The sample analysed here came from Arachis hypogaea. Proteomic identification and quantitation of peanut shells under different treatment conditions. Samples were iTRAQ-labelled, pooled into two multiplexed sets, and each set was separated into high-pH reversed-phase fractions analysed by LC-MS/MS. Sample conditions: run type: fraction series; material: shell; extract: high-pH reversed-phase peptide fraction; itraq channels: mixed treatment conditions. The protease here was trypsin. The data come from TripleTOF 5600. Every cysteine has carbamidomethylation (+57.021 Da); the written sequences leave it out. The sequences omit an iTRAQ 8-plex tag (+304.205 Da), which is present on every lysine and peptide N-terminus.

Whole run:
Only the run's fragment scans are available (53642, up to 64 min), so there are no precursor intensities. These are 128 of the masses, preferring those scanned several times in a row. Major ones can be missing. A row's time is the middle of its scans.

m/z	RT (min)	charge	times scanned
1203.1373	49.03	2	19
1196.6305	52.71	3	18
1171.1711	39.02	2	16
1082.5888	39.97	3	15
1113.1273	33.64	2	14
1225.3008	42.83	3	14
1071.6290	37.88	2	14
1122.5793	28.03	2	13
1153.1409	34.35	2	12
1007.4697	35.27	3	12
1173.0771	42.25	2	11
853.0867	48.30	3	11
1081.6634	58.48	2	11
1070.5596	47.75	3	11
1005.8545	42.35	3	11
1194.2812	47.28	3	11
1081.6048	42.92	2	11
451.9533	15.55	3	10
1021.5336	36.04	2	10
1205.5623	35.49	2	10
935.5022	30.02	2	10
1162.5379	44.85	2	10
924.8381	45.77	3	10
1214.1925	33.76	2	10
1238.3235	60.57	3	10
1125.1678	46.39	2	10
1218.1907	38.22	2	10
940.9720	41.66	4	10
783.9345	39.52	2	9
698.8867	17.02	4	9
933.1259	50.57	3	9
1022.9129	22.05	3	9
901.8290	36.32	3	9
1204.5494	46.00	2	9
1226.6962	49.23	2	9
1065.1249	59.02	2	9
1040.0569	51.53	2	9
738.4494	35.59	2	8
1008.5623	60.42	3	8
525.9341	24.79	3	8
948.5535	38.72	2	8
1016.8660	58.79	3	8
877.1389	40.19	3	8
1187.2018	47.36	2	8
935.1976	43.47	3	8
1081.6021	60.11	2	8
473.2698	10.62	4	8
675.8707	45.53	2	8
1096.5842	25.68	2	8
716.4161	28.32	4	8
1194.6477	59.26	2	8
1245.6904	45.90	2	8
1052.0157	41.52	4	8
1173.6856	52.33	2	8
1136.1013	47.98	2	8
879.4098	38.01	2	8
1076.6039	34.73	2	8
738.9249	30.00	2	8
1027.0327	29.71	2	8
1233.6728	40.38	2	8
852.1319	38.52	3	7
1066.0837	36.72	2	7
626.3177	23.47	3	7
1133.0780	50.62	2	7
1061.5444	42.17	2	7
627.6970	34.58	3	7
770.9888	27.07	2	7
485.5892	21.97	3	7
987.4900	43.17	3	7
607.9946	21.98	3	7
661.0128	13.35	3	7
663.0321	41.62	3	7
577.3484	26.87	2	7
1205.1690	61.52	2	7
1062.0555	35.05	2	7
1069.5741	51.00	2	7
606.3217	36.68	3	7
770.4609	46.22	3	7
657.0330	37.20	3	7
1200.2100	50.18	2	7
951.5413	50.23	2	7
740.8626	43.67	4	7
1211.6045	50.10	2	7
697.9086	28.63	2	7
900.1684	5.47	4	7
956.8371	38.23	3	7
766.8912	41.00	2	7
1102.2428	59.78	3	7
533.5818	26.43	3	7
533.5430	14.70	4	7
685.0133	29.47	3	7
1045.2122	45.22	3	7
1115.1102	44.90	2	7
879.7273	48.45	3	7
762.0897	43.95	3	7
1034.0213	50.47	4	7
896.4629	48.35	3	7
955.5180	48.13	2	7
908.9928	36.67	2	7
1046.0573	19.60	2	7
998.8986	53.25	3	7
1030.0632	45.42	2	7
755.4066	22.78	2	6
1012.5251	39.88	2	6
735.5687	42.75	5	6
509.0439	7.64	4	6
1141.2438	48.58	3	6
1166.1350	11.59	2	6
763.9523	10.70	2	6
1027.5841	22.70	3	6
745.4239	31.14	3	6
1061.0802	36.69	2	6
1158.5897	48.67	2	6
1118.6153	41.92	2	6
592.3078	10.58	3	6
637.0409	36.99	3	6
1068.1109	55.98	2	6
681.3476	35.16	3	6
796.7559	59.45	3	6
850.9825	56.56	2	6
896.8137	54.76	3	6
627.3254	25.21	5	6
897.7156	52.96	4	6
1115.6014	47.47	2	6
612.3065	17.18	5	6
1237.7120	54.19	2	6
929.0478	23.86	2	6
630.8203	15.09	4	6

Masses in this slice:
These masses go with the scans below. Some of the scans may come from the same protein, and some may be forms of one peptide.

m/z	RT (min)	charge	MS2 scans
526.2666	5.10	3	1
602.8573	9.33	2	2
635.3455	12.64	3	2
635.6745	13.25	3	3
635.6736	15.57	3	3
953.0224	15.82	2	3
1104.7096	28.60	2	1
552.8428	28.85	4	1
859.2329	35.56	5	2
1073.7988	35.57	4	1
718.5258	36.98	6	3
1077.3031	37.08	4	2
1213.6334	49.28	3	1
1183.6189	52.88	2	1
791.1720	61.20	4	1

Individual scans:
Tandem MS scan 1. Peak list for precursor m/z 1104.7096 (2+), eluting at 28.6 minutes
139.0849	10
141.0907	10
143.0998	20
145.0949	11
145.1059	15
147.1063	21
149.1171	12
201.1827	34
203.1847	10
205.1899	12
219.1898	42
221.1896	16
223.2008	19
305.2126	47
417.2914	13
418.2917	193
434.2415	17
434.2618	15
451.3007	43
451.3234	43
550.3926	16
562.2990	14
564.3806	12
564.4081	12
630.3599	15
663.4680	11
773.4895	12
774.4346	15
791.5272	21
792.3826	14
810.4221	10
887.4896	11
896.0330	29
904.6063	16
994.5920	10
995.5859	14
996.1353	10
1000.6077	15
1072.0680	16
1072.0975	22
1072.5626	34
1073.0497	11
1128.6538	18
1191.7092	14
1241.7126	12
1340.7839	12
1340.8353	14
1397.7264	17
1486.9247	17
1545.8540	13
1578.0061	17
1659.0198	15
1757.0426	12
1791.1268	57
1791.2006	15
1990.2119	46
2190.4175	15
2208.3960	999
Interpreted peaks: y1 +K at 451.3234, y2 +V at 550.3926, y3 +I at 663.4680, y4 +Q at 791.5272, y5 +L at 904.6063, y10 at 1791.1268, b1 +I at 418.2917, b5 at 1191.7092, b8^2 +ILQ at 773.4895, b9 +I at 1659.0198, p at 2208.3960, whole tag at 305.2126
Top hit: IPDKEILQIVK
Reliability: high, 99%
From: S-adenosylmethionine synthase (Ahy_B06g080772, A0A444YIX8)

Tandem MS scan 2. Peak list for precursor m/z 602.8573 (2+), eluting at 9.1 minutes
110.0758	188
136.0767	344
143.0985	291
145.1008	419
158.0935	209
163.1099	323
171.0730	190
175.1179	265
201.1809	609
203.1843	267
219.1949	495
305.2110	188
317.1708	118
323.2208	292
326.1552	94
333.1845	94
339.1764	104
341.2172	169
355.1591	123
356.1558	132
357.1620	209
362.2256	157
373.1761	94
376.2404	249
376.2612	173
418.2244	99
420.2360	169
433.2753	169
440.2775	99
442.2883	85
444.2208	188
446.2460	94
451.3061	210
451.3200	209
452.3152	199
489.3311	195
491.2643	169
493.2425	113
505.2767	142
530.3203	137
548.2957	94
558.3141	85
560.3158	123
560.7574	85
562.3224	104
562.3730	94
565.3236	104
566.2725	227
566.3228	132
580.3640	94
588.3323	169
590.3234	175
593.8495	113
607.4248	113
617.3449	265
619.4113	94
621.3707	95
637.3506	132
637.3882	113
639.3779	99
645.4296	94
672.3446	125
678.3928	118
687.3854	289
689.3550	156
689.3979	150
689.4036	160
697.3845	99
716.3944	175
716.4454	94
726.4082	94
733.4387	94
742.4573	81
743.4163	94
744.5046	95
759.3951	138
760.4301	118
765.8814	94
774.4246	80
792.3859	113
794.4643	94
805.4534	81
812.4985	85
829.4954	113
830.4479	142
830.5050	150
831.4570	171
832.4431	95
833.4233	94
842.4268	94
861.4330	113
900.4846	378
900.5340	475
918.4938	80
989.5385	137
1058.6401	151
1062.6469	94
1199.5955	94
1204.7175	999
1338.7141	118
Interpreted peaks: y1 +R at 175.1179, y3 +AS at 333.1845, y5 +VQ at 560.3158, y6 +G at 617.3449, y7 +V at 716.3944, y8 +L at 829.4954, b2 +AL at 489.3311, b4 +VG at 645.4296, b5 +V at 744.5046, y1-NH3 at 158.0935, y4-NH3 at 444.2208, whole tag at 305.2110
Top hit: ALVGVQASR
Reliability: fairly high, 90%
From: J domain-containing protein (Ahy_A05g024565, A0A445D6P8)

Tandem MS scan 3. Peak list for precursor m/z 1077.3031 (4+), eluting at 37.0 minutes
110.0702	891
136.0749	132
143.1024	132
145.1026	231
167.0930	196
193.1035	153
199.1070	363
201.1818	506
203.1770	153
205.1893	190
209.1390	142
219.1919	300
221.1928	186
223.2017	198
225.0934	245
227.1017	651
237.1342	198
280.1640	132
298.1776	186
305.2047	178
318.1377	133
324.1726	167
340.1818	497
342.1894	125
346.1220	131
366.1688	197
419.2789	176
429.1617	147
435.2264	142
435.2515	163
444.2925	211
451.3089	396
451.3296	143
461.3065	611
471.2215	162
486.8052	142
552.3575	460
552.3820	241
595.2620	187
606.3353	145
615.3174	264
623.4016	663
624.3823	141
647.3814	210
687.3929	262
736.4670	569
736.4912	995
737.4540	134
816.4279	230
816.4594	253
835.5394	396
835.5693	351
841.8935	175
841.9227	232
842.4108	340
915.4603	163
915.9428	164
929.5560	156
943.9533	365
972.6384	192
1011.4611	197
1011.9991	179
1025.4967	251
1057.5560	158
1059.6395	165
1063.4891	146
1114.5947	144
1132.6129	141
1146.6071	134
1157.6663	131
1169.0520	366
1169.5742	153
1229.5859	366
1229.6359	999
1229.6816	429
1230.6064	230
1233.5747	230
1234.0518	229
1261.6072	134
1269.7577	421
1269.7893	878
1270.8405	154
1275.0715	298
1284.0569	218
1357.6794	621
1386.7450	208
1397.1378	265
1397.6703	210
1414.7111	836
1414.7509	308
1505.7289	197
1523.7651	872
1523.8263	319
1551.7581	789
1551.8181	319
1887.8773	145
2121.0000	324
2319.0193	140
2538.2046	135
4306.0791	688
Interpreted peaks: y1 +K at 451.3089, y2 +T at 552.3575, y3 +A at 623.4016, y4 +L at 736.4912, y5 +V at 835.5693, y6^2 +H at 486.8052, y7 +S at 1059.6395, y9 +PL at 1269.7893, b1 +R at 461.3065, b3 +PE at 687.3929, b4 +E at 816.4594, b8 at 1114.5947, b9 +D at 1229.6359, b9^2 at 615.3174, b10 +Q at 1357.6794, b11 +G at 1414.7111, b12 +H at 1551.7581, b13^2 +M at 841.9227, b14^2 +F at 915.4603, b15^2 +G at 943.9533, b16^2 +Y at 1025.4967, b17 +A at 2121.0000, b19^2 +TD at 1169.0520, b20^2 +E at 1233.5747, b23^2 +TPE at 1397.1378, y20-NH3^2 at 1230.6064, b11-NH3 at 1397.6703, b19-H2O at 2319.0193, b21-H2O^2 at 1275.0715, int TP at 199.1070, int HV-CO at 209.1390, int PE at 227.1017, int HV at 237.1342, int PEL at 340.1818, int TDE at 346.1220, int PELM at 471.2215, int PLSHVL at 647.3814, Imm-H at 110.0702, Imm-Y at 136.0749
Top hit: RPEEIGAGDQGHMFGYATDETPELMPLSHVLATK
Reliability: high, 99%
From: a variant or close relative of S-adenosylmethionine synthase (Ahy_B06g080772, A0A444YIX8)

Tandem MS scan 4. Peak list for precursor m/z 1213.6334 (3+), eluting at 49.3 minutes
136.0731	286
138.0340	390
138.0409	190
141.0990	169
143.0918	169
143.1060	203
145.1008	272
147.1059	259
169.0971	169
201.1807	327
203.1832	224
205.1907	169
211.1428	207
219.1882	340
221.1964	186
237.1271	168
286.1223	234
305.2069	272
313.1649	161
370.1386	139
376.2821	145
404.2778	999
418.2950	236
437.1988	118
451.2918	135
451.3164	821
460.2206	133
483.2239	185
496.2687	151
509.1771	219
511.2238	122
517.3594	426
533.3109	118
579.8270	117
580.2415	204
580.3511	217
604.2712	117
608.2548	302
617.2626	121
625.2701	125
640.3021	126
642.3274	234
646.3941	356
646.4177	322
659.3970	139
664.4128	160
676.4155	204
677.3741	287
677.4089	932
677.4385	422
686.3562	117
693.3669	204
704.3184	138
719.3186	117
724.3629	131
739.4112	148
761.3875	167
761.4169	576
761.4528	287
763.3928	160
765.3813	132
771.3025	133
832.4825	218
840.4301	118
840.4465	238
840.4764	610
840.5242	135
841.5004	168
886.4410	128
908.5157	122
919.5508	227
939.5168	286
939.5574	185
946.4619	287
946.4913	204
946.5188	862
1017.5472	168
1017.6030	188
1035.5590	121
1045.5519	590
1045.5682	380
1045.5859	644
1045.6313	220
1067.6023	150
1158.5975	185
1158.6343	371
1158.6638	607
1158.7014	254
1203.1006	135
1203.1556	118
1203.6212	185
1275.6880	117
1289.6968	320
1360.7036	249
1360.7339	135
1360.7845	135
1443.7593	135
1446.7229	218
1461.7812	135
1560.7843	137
Interpreted peaks: nothing assigned
Top hit: unknown

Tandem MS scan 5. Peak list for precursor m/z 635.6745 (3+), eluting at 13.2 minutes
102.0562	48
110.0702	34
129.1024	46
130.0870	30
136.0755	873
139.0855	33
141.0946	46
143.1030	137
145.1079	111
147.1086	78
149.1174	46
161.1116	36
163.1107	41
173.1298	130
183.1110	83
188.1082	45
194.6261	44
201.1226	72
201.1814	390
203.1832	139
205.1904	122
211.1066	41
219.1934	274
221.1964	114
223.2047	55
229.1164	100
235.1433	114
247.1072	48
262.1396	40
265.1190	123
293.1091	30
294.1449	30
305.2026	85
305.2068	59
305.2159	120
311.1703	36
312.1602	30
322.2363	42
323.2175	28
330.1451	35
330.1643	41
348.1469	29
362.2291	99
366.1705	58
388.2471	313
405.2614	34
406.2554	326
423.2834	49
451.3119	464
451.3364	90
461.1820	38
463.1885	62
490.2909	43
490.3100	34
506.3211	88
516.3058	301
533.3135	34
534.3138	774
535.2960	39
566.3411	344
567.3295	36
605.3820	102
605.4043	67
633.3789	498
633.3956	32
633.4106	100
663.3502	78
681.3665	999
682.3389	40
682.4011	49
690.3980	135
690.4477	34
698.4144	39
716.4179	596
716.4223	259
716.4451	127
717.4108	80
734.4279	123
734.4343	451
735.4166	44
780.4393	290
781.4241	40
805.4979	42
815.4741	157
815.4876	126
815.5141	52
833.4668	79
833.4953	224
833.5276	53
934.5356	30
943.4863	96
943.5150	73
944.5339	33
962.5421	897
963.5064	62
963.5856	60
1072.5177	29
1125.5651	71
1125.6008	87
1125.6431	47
Interpreted peaks: y1 +K at 451.3119, y2 +D at 566.3411, y3 +N(deam) at 681.3665, y4 +V at 780.4393, y5 +Y at 943.5150, y6 +E at 1072.5177, b1 +T at 406.2554, b2 +Q at 534.3138, b3 +V at 633.3956, b4 +T at 734.4343, b5 +V at 833.4953, b6 +E at 962.5421, b7 +Y at 1125.6008, y3-H2O at 663.3502, b2-H2O at 516.3058, b4-H2O at 716.4223, b4-NH3 at 717.4108, b5-H2O at 815.4876, b6-H2O at 944.5339, a2 at 506.3211, a3 at 605.3820, a5 at 805.4979, int VT-H2O at 183.1110, int VT at 201.1226, int VE-H2O at 211.1066, int VE at 229.1164, int EY at 293.1091, int TVE at 330.1643, Imm-Y at 136.0755
Top hit: TQVTVEYVN(deam)DK
Reliability: high, 99%
From: a variant or close relative of S-adenosylmethionine synthase (Ahy_B06g080772, A0A444YIX8)

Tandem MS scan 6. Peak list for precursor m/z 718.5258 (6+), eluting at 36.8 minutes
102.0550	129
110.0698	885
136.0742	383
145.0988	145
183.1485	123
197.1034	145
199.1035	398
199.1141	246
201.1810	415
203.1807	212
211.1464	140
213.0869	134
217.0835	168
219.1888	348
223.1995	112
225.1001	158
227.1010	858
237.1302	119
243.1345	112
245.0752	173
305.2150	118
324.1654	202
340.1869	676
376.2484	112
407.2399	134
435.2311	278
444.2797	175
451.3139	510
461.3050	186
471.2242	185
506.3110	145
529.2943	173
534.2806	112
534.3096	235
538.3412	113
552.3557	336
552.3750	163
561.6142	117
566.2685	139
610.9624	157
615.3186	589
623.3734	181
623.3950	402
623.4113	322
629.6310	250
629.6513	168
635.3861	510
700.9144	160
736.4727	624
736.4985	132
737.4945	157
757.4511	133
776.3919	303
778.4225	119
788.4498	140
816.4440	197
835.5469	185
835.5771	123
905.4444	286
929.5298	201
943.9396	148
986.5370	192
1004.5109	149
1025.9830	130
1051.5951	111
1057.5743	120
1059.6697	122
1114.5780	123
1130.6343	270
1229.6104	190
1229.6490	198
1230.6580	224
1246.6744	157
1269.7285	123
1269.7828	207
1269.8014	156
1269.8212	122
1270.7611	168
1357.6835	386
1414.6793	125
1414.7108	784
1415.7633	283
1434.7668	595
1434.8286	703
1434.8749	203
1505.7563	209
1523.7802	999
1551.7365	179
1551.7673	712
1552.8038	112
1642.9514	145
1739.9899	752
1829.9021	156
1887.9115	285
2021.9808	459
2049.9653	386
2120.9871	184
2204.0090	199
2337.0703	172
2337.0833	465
The same neutral mass as scan 3, at another charge and at about the same time. The peaks in common include scan 3's b11, b12, b15^2, b17, y1, y3, y4 and y9.
Interpreted peaks: y1 +K at 451.3139, y2 +T at 552.3750, y3 +A at 623.3950, y4 +L at 736.4985, y5 +V at 835.5469, y9 at 1269.7828, y9^2 at 635.3861, y10^2 +M at 700.9144, y11^2 +L at 757.4511, y12 +E at 1642.9514, y13 +P at 1739.9899, b1 +R at 461.3050, b4 +PEE at 816.4440, b5 +I at 929.5298, b6 +G at 986.5370, b7 +A at 1057.5743, b7^2 at 529.2943, b9 +GD at 1229.6490, b9^2 at 615.3186, b10 +Q at 1357.6835, b11 +G at 1414.7108, b12 +H at 1551.7673, b12^2 at 776.3919, b13^3 +M at 561.6142, b14 +F at 1829.9021, b15^2 +G at 943.9396, b15^3 at 629.6513, b16 +Y at 2049.9653, b17 +A at 2120.9871, b19 +TD at 2337.0833, y20-NH3^2 at 1230.6580, b18-H2O at 2204.0090, a4 at 788.4498, a12 at 1523.7802, int SHV at 324.1654, int PEL at 340.1869, int PLSH at 435.2311, int PELM at 471.2242, Imm-E at 102.0550, Imm-H at 110.0698, Imm-Y at 136.0742
Top hit: RPEEIGAGDQGHMFGYATDETPELMPLSHVLATK
Reliability: high, 99%
From: a variant or close relative of S-adenosylmethionine synthase (Ahy_B06g080772, A0A444YIX8)

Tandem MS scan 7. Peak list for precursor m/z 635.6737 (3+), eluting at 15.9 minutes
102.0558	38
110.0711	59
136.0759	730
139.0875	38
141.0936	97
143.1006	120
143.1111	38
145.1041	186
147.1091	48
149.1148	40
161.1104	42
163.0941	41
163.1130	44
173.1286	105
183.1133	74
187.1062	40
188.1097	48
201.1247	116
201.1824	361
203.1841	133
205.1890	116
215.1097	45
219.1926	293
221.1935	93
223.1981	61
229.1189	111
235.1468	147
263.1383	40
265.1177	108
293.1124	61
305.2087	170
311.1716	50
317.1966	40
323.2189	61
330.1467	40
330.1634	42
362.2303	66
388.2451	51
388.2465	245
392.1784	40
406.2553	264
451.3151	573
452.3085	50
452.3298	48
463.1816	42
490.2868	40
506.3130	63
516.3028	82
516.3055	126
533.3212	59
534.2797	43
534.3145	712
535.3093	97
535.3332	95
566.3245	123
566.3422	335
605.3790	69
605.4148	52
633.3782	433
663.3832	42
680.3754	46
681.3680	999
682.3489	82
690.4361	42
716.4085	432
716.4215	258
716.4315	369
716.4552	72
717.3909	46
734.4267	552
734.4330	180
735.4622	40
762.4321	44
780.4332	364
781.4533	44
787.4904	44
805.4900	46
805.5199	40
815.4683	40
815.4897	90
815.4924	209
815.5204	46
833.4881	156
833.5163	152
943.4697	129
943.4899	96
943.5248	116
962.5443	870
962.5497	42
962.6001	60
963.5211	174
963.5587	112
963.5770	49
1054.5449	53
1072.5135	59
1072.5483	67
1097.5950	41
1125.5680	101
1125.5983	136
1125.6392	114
Same precursor as scan 5, but 3 min later. Recurring here: that scan's b2, b4, b6, b7, y1, y2, y3 and y4.
Interpreted peaks: y1 +K at 451.3151, y2 +D at 566.3422, y3 +N(deam) at 681.3680, y4 +V at 780.4332, y5 +Y at 943.4899, y6 +E at 1072.5483, b1 +T at 406.2553, b2 +Q at 534.3145, b3 +V at 633.3782, b4 +T at 734.4330, b5 +V at 833.5163, b6 +E at 962.5443, b7 +Y at 1125.5983, y4-H2O at 762.4321, y6-H2O at 1054.5449, b2-H2O at 516.3055, b4-H2O at 716.4215, b4-NH3 at 717.3909, b5-H2O at 815.4924, a2 at 506.3130, a3 at 605.3790, int VE at 229.1189, int YV at 263.1383, int EY-CO at 265.1177, int EY at 293.1124, int TVE at 330.1634, int VEY at 392.1784, Imm-E at 102.0558, Imm-Y at 136.0759, whole tag at 305.2087
Top hit: TQVTVEYVN(deam)DK
Reliability: high, 99%
From: a variant or close relative of S-adenosylmethionine synthase (Ahy_B06g080772, A0A444YIX8)

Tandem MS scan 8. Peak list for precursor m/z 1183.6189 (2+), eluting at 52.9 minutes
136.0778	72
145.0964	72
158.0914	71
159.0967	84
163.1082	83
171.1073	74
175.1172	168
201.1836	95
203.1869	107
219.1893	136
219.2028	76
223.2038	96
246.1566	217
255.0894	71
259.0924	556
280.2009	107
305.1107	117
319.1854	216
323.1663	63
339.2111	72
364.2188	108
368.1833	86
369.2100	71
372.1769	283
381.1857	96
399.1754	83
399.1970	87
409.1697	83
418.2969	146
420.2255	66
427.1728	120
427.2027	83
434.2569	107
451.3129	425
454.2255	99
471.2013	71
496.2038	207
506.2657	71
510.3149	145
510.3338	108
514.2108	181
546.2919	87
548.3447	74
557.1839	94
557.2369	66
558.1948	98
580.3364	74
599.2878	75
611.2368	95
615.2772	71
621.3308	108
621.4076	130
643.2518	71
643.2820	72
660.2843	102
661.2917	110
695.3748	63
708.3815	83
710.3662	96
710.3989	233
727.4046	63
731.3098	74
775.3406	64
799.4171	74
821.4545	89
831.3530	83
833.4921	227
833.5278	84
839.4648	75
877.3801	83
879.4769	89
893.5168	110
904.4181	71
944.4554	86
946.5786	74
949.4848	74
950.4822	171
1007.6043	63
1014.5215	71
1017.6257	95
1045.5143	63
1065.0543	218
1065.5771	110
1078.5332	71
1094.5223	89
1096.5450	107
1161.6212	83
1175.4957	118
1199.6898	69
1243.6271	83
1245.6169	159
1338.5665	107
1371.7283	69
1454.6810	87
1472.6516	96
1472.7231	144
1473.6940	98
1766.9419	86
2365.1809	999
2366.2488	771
Interpreted peaks: y1 +R at 175.1172, y4 +EEI at 546.2919, y11 at 1245.6169, y13 +LN at 1472.7231, b1 +E at 434.2569, b3 +LY at 710.3989, b6 +ALL at 1007.6043, y1-NH3 at 158.0914, y6-NH3 at 731.3098, p at 2366.2488, Imm-Y at 136.0778
Top hit: ELYALLNLSPEASDEEIR
Reliability: medium, 70%
From: J domain-containing protein (Ahy_A05g024565, A0A445D6P8), if the peptide is right

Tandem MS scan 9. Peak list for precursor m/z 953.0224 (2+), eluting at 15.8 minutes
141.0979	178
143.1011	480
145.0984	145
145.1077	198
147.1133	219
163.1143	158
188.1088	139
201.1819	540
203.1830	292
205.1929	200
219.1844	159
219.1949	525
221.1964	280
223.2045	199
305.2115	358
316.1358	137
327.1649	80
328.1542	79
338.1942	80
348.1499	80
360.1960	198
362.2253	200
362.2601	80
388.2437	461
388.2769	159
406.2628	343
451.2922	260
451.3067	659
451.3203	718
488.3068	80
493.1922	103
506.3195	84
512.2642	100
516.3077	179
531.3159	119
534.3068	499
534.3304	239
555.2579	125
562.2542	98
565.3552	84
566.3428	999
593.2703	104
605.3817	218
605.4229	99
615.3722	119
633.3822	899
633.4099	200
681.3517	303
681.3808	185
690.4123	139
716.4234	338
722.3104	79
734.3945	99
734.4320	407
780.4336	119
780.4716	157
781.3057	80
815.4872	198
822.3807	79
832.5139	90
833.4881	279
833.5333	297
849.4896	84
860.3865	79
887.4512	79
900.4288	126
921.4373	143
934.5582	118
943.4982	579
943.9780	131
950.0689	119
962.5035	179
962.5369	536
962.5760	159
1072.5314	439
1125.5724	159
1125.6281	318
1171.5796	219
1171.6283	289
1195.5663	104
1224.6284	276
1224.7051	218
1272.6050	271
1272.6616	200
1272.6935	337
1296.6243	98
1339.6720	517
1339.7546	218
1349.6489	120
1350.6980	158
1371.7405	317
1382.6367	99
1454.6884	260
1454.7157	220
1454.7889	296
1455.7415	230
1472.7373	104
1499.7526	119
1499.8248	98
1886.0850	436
The same neutral mass as scan 5, in a different charge state, but 3 min later. Shared peaks include that scan's b5, b6, y1, y2, y3, y4, y5 and y6.
Interpreted peaks: y1 +K at 451.3203, y2 +D at 566.3428, y3 +N(deam) at 681.3808, y4 +V at 780.4336, y5 +Y at 943.4982, y6 +E at 1072.5314, y7 +V at 1171.6283, y8 +T at 1272.6616, y9 +V at 1371.7405, b1 +T at 406.2628, b3 +QV at 633.3822, b4 +T at 734.4320, b5 +V at 833.4881, b6 +E at 962.5369, b7 +Y at 1125.6281, b10 +VN(deam)D at 1454.7157, b2-H2O at 516.3077, b3-H2O at 615.3722, b4-H2O at 716.4234, b5-H2O at 815.4872, a2 at 506.3195, a3 at 605.3817, int YVN(deam)D at 493.1922, whole tag at 305.2115
Top hit: TQVTVEYVN(deam)DK
Reliability: high, 99%
From: a variant or close relative of S-adenosylmethionine synthase (Ahy_B06g080772, A0A444YIX8)

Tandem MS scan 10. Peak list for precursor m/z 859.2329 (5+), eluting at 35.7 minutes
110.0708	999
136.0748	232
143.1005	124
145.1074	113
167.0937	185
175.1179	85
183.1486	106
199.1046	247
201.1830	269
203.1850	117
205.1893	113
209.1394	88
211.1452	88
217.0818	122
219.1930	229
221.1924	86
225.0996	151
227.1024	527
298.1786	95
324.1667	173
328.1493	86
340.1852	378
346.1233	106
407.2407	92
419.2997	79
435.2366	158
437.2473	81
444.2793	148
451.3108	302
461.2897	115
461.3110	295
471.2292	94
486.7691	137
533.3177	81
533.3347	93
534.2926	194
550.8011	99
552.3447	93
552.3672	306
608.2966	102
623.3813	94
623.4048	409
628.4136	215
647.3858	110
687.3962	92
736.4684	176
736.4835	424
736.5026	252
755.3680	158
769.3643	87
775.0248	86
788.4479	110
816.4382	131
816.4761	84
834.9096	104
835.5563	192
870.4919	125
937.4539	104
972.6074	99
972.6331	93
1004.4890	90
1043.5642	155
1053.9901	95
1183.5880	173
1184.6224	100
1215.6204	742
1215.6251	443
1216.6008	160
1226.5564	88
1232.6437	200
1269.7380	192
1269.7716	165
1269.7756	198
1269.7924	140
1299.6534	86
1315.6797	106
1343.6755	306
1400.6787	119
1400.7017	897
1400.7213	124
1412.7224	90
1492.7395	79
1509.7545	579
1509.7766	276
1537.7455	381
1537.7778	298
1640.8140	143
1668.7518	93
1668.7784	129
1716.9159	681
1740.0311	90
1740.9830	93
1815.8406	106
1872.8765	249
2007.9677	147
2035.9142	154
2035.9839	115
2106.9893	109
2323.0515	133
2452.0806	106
Interpreted peaks: y1 +K at 451.3108, y2 +T at 552.3672, y3 +A at 623.4048, y4 +L at 736.4835, y5 +V at 835.5563, y6 +H at 972.6074, y9 +PLS at 1269.7756, y13 at 1740.0311, y13^2 at 870.4919, b1 +R at 461.3110, b3 +PE at 687.3962, b4 +E at 816.4382, b6^2 +VG at 486.7691, b7 +A at 1043.5642, b8^2 +G at 550.8011, b9 +D at 1215.6251, b10 +Q at 1343.6755, b11 +G at 1400.7017, b12 +H at 1537.7778, b13 +M at 1668.7784, b13^2 at 834.9096, b14 +F at 1815.8406, b15 +G at 1872.8765, b16 +Y at 2035.9839, b17 +A at 2106.9893, b17^2 at 1053.9901, b19 +TD at 2323.0515, b19^3 at 775.0248, b20 +E at 2452.0806, b20^2 at 1226.5564, a4 at 788.4479, a10 at 1315.6797, a12 at 1509.7545, int SHV at 324.1667, int ETP at 328.1493, int PEL at 340.1852, int TDE at 346.1233, int LSHV at 437.2473, int PLSHVL at 647.3858, Imm-H at 110.0708, Imm-Y at 136.0748
Top hit: RPEEVGAGDQGHMFGYATDETPELMPLSHVLATK
Reliability: high, 99%
From: S-adenosylmethionine synthase (Ahy_B06g080772, A0A444YIX8)

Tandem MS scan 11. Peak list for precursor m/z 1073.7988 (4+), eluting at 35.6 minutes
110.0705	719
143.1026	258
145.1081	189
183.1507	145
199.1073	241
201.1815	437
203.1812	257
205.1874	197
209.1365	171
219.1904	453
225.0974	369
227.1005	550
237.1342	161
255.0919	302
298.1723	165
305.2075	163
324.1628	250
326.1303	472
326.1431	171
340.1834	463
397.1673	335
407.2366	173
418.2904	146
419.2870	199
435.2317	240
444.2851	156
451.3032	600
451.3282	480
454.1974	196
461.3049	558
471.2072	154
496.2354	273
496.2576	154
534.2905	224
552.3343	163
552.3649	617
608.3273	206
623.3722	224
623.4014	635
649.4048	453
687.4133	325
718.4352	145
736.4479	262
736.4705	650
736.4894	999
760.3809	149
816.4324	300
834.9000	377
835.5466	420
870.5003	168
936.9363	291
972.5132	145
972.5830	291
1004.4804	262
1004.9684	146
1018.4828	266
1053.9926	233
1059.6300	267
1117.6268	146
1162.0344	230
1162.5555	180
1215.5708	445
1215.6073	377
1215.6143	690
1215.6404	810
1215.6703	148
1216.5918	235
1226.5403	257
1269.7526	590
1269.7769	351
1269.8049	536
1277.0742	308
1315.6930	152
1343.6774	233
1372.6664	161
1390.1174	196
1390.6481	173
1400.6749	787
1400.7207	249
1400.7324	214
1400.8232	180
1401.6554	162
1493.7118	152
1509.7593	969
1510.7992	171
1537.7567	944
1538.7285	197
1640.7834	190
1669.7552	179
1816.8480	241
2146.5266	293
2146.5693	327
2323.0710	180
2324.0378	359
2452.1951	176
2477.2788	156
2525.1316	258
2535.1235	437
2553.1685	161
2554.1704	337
The same neutral mass as scan 10, at another charge and at about the same time. Recurring here: scan 10's b19, b20^2, y2, y3, y4, y5, y9 and y13^2.
Interpreted peaks: y2 +TK at 552.3649, y3 +A at 623.4014, y4 +L at 736.4894, y5 +V at 835.5466, y7 +SH at 1059.6300, y9 +PL at 1269.7769, y10 +M at 1400.8232, y13^2 +PEL at 870.5003, y20 at 2477.2788, b1 +R at 461.3049, b3 +PE at 687.4133, b4 +E at 816.4324, b9 at 1215.6143, b9^2 at 608.3273, b10 +Q at 1343.6774, b11 +G at 1400.7207, b12 +H at 1537.7567, b13^2 +M at 834.9000, b15^2 +FG at 936.9363, b16^2 +Y at 1018.4828, b17^2 +A at 1053.9926, b19 +TD at 2323.0710, b19^2 at 1162.0344, b20^2 +E at 1226.5403, b21 +T at 2553.1685, b21^2 at 1277.0742, b23^2 +PE at 1390.1174, b12-H2O^2 at 760.3809, b21-H2O at 2535.1235, a12 at 1509.7593, p^2 at 2146.5693, int PLS at 298.1723, int SHV at 324.1628, int PEL at 340.1834, int PLSH at 435.2317, Imm-H at 110.0705, b21+i at 2554.1704
Top hit: RPEEVGAGDQGHMFGYATDETPELMPLSHVLATK
Reliability: high, 99%
From: S-adenosylmethionine synthase (Ahy_B06g080772, A0A444YIX8)

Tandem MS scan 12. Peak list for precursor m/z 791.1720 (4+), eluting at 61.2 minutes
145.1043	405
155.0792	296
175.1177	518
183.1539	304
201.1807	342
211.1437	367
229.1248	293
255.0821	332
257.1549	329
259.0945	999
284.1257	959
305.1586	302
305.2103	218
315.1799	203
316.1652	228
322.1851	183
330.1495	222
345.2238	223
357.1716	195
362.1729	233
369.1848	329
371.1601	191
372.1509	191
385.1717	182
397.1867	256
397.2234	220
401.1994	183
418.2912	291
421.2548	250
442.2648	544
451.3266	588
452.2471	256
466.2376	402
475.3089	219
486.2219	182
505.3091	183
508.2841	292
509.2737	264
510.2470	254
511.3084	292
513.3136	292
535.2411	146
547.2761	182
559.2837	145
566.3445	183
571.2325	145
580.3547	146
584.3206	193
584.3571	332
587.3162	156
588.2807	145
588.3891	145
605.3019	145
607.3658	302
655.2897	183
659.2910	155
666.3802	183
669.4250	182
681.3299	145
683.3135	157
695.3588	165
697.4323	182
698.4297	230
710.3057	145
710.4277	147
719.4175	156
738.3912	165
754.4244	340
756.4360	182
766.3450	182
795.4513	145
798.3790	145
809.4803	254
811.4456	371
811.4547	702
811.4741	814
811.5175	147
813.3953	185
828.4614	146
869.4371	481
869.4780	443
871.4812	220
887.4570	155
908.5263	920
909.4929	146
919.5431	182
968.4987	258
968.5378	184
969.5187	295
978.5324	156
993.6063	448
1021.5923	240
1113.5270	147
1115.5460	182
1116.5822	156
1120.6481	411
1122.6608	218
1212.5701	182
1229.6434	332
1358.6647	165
Interpreted peaks: y1 +R at 175.1177, y2 +F at 322.1851, y3 +V at 421.2548, y4 +S at 508.2841, y5 +V at 607.3658, y6 +F at 754.4244, y7 +D at 869.4371, y8 +V at 968.5378, y10 +NF at 1229.6434, y11 +E at 1358.6647, b1 +H at 442.2648, b2 +A at 513.3136, b2^2 at 257.1549, b3 +A at 584.3571, b4 +I at 697.4323, b5 +N at 811.4741, b6 +P at 908.5263, b7 +L at 1021.5923, b7^2 at 511.3084, y2-NH3 at 305.1586, b3-H2O at 566.3445, int PGE at 284.1257, int FVD at 362.1729, whole tag at 305.2103
Top hit: HAAINPLVPGEISSLENFVDFVSVFR
Reliability: high, 99%
From: PWWP domain-containing protein (Ahy_A06g029959, A0A445CUP9)

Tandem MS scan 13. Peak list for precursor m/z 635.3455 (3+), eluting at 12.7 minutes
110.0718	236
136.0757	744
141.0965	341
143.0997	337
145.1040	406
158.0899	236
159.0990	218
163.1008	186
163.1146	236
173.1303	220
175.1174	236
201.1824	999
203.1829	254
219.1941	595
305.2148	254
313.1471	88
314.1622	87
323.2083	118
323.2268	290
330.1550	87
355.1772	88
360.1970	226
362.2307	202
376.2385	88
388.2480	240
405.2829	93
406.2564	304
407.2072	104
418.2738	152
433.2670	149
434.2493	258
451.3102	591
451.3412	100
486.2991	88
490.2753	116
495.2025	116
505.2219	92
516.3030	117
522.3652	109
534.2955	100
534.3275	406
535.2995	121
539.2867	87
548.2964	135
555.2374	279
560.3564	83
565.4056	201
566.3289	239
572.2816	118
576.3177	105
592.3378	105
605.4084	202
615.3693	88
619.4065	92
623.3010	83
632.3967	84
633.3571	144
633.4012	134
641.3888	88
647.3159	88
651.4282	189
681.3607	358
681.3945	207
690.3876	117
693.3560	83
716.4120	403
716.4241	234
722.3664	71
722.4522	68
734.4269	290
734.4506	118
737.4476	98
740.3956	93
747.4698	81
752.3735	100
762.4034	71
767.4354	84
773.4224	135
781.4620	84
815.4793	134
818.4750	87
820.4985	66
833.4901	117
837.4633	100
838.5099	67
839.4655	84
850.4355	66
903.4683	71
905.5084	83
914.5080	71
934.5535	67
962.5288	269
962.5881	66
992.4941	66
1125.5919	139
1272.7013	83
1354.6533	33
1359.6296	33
Compared with scan 7, this peptide measures about 0.98 Da lighter. Recurring here: that scan's b1, b4, b6, b7, y1 and y2.
Interpreted peaks: y1 +K at 451.3102, y2 +D at 566.3289, b1 +T at 406.2564, b4 +QVT at 734.4269, b5 +V at 833.4901, b6 +E at 962.5288, b7 +Y at 1125.5919, b2-H2O at 516.3030, b3-H2O at 615.3693, b4-H2O at 716.4241, b5-H2O at 815.4793, Imm-Y at 136.0757
Top hit: TQVTVEYVNDK
Reliability: high, 99%
From: a variant or close relative of S-adenosylmethionine synthase (Ahy_B06g080772, A0A444YIX8)

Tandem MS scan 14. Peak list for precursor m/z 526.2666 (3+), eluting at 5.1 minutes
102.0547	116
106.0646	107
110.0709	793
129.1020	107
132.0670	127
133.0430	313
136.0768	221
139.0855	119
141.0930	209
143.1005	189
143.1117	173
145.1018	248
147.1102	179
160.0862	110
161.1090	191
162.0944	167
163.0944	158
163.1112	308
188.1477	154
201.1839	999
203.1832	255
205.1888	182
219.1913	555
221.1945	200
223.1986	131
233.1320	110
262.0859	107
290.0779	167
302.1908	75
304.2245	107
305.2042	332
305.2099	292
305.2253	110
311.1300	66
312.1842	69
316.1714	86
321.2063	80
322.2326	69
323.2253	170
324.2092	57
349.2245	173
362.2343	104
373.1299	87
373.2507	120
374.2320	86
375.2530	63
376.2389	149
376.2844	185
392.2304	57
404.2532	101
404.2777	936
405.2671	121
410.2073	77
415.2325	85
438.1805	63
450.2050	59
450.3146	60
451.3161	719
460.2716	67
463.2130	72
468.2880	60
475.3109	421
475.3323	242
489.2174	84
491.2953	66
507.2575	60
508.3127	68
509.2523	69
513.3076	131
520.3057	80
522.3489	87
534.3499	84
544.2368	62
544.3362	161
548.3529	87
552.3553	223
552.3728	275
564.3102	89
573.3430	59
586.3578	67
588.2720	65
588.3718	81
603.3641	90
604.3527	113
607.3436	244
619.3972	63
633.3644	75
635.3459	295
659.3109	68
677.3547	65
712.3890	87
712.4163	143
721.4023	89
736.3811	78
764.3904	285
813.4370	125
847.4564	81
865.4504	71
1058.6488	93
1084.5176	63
Interpreted peaks: y1 +K at 451.3161, y2 +T at 552.3728, y3 +C at 712.3890, y4 +T at 813.4370, b1 +V at 404.2777, b2 +A at 475.3109, b3 +C at 635.3459, b4 +E at 764.3904, b5 +T at 865.4504, y2-H2O at 534.3499, y6-H2O at 1084.5176, a1 at 376.2844, a3 at 607.3436, Imm-E at 102.0547, Imm-C(cam) at 133.0430, whole tag at 305.2099
Top hit: VACETCTK
Reliability: high, 99%
From: S-adenosylmethionine synthase (Ahy_B06g080772, A0A444YIX8)

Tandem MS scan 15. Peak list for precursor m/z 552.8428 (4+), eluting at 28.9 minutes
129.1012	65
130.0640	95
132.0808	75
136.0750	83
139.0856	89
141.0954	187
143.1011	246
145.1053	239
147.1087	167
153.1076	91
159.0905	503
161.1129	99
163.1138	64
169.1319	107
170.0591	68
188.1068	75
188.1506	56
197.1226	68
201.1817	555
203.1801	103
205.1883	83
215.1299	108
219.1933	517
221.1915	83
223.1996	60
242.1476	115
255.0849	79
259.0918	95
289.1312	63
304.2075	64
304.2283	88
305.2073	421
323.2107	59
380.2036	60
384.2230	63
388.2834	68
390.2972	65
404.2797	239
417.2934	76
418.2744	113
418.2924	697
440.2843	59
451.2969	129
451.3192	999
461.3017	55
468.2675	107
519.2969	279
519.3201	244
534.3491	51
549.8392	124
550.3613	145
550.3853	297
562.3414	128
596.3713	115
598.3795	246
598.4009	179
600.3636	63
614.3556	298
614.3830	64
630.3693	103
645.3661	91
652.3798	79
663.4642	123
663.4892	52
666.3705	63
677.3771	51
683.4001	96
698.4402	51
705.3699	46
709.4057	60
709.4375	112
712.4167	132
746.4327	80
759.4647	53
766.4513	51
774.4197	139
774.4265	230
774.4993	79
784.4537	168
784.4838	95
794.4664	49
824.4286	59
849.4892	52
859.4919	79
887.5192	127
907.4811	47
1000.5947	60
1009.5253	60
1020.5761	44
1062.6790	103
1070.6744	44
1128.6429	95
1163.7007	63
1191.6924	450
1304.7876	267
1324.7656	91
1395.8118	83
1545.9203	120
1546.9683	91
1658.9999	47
Same neutral mass as scan 1, in a different charge state and at about the same time. Recurring here: that scan's b1, b5, b9, y1, y2 and y3.
Interpreted peaks: y1 +K at 451.3192, y2 +V at 550.3853, y3 +I at 663.4642, b1 +I at 418.2924, b3 +PD at 630.3693, b4 +K at 1062.6790, b5 +E at 1191.6924, b5^2 at 596.3713, b6 +I at 1304.7876, b7^2 +L at 709.4375, b8 +Q at 1545.9203, b9 +I at 1658.9999, y4-NH3 at 774.4993, a1 at 390.2972, int PDKE at 774.4197, whole tag at 305.2073
Top hit: IPDKEILQIVK
Reliability: high, 99%
From: S-adenosylmethionine synthase (Ahy_B06g080772, A0A444YIX8)

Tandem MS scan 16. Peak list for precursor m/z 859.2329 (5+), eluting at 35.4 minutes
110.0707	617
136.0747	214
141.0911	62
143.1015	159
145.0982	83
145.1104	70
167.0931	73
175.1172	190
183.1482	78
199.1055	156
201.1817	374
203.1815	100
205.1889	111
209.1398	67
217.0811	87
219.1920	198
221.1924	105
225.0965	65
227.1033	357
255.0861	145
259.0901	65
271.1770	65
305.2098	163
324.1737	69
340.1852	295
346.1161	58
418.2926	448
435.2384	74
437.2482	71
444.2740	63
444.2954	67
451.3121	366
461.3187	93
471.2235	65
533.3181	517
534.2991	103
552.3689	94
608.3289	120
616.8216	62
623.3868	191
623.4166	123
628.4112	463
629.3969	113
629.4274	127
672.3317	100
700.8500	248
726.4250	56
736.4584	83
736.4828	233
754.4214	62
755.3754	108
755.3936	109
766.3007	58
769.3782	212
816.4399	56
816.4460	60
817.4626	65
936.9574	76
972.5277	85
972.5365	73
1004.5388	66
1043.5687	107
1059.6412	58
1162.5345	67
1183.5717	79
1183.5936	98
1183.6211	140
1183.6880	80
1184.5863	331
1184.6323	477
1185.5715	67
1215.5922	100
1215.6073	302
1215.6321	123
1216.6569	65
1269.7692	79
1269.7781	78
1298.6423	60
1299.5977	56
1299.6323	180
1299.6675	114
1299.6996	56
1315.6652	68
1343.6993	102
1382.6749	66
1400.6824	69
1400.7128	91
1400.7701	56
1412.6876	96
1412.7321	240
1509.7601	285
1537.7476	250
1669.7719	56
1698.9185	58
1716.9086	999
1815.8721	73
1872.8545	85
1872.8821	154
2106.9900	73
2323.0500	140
Same precursor as scan 10 and at about the same time. The peaks in common include that scan's b14, b15, b17, b19, y1, y2, y4 and y9.
Interpreted peaks: y1 +K at 451.3121, y2 +T at 552.3689, y4 +LA at 736.4828, y7 +SHV at 1059.6412, y9 +PL at 1269.7781, b1 +R at 461.3187, b4 +PEE at 816.4460, b6 +VG at 972.5365, b7 +A at 1043.5687, b9 +GD at 1215.6321, b9^2 at 608.3289, b10 +Q at 1343.6993, b11 +G at 1400.7128, b11^2 at 700.8500, b12 +H at 1537.7476, b12^2 at 769.3782, b14 +MF at 1815.8721, b15 +G at 1872.8821, b15^2 at 936.9574, b17 +YA at 2106.9900, b19 +TD at 2323.0500, b2-NH3^2 at 271.1770, b11-H2O at 1382.6749, a12 at 1509.7601, int PEL at 340.1852, int LSHV at 437.2482, int PELM at 471.2235, int PLSHV at 534.2991, Imm-H at 110.0707, Imm-Y at 136.0747, whole tag at 305.2098
Top hit: RPEEVGAGDQGHMFGYATDETPELMPLSHVLATK
Reliability: high, 99%
From: S-adenosylmethionine synthase (Ahy_B06g080772, A0A444YIX8)

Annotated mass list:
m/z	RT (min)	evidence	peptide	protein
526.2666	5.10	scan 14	VACETCTK	S-adenosylmethionine synthase (A0A444YIX8)
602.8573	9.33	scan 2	ALVGVQASR	J domain-containing protein (A0A445D6P8)
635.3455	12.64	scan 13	TQVTVEYVNDK	a variant or close relative of S-adenosylmethionine synthase (A0A444YIX8)
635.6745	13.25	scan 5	TQVTVEYVN(deam)DK	a variant or close relative of S-adenosylmethionine synthase (A0A444YIX8)
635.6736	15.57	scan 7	TQVTVEYVN(deam)DK	a variant or close relative of S-adenosylmethionine synthase (A0A444YIX8)
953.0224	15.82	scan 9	TQVTVEYVN(deam)DK	a variant or close relative of S-adenosylmethionine synthase (A0A444YIX8)
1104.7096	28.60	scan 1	IPDKEILQIVK	S-adenosylmethionine synthase (A0A444YIX8)
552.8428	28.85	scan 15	IPDKEILQIVK	S-adenosylmethionine synthase (A0A444YIX8)
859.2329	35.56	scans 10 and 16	RPEEVGAGDQGHMFGYATDETPELMPLSHVLATK	S-adenosylmethionine synthase (A0A444YIX8)
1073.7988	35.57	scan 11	RPEEVGAGDQGHMFGYATDETPELMPLSHVLATK	S-adenosylmethionine synthase (A0A444YIX8)
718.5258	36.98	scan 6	RPEEIGAGDQGHMFGYATDETPELMPLSHVLATK	a variant or close relative of S-adenosylmethionine synthase (A0A444YIX8)
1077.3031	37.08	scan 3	RPEEIGAGDQGHMFGYATDETPELMPLSHVLATK	a variant or close relative of S-adenosylmethionine synthase (A0A444YIX8)
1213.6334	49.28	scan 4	no label	-
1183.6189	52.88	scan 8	ELYALLNLSPEASDEEIR (uncertain)	J domain-containing protein (A0A445D6P8), if the peptide is right
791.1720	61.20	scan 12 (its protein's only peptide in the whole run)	HAAINPLVPGEISSLENFVDFVSVFR	PWWP domain-containing protein (A0A445CUP9) (rests on one peptide)

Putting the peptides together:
- Scans 1, 3, 5, 6, 7, 9, 10, 11, 13, 14, 15 and 16: 5 peptides of S-adenosylmethionine synthase (Ahy_B06g080772, A0A444YIX8) or of its close relatives.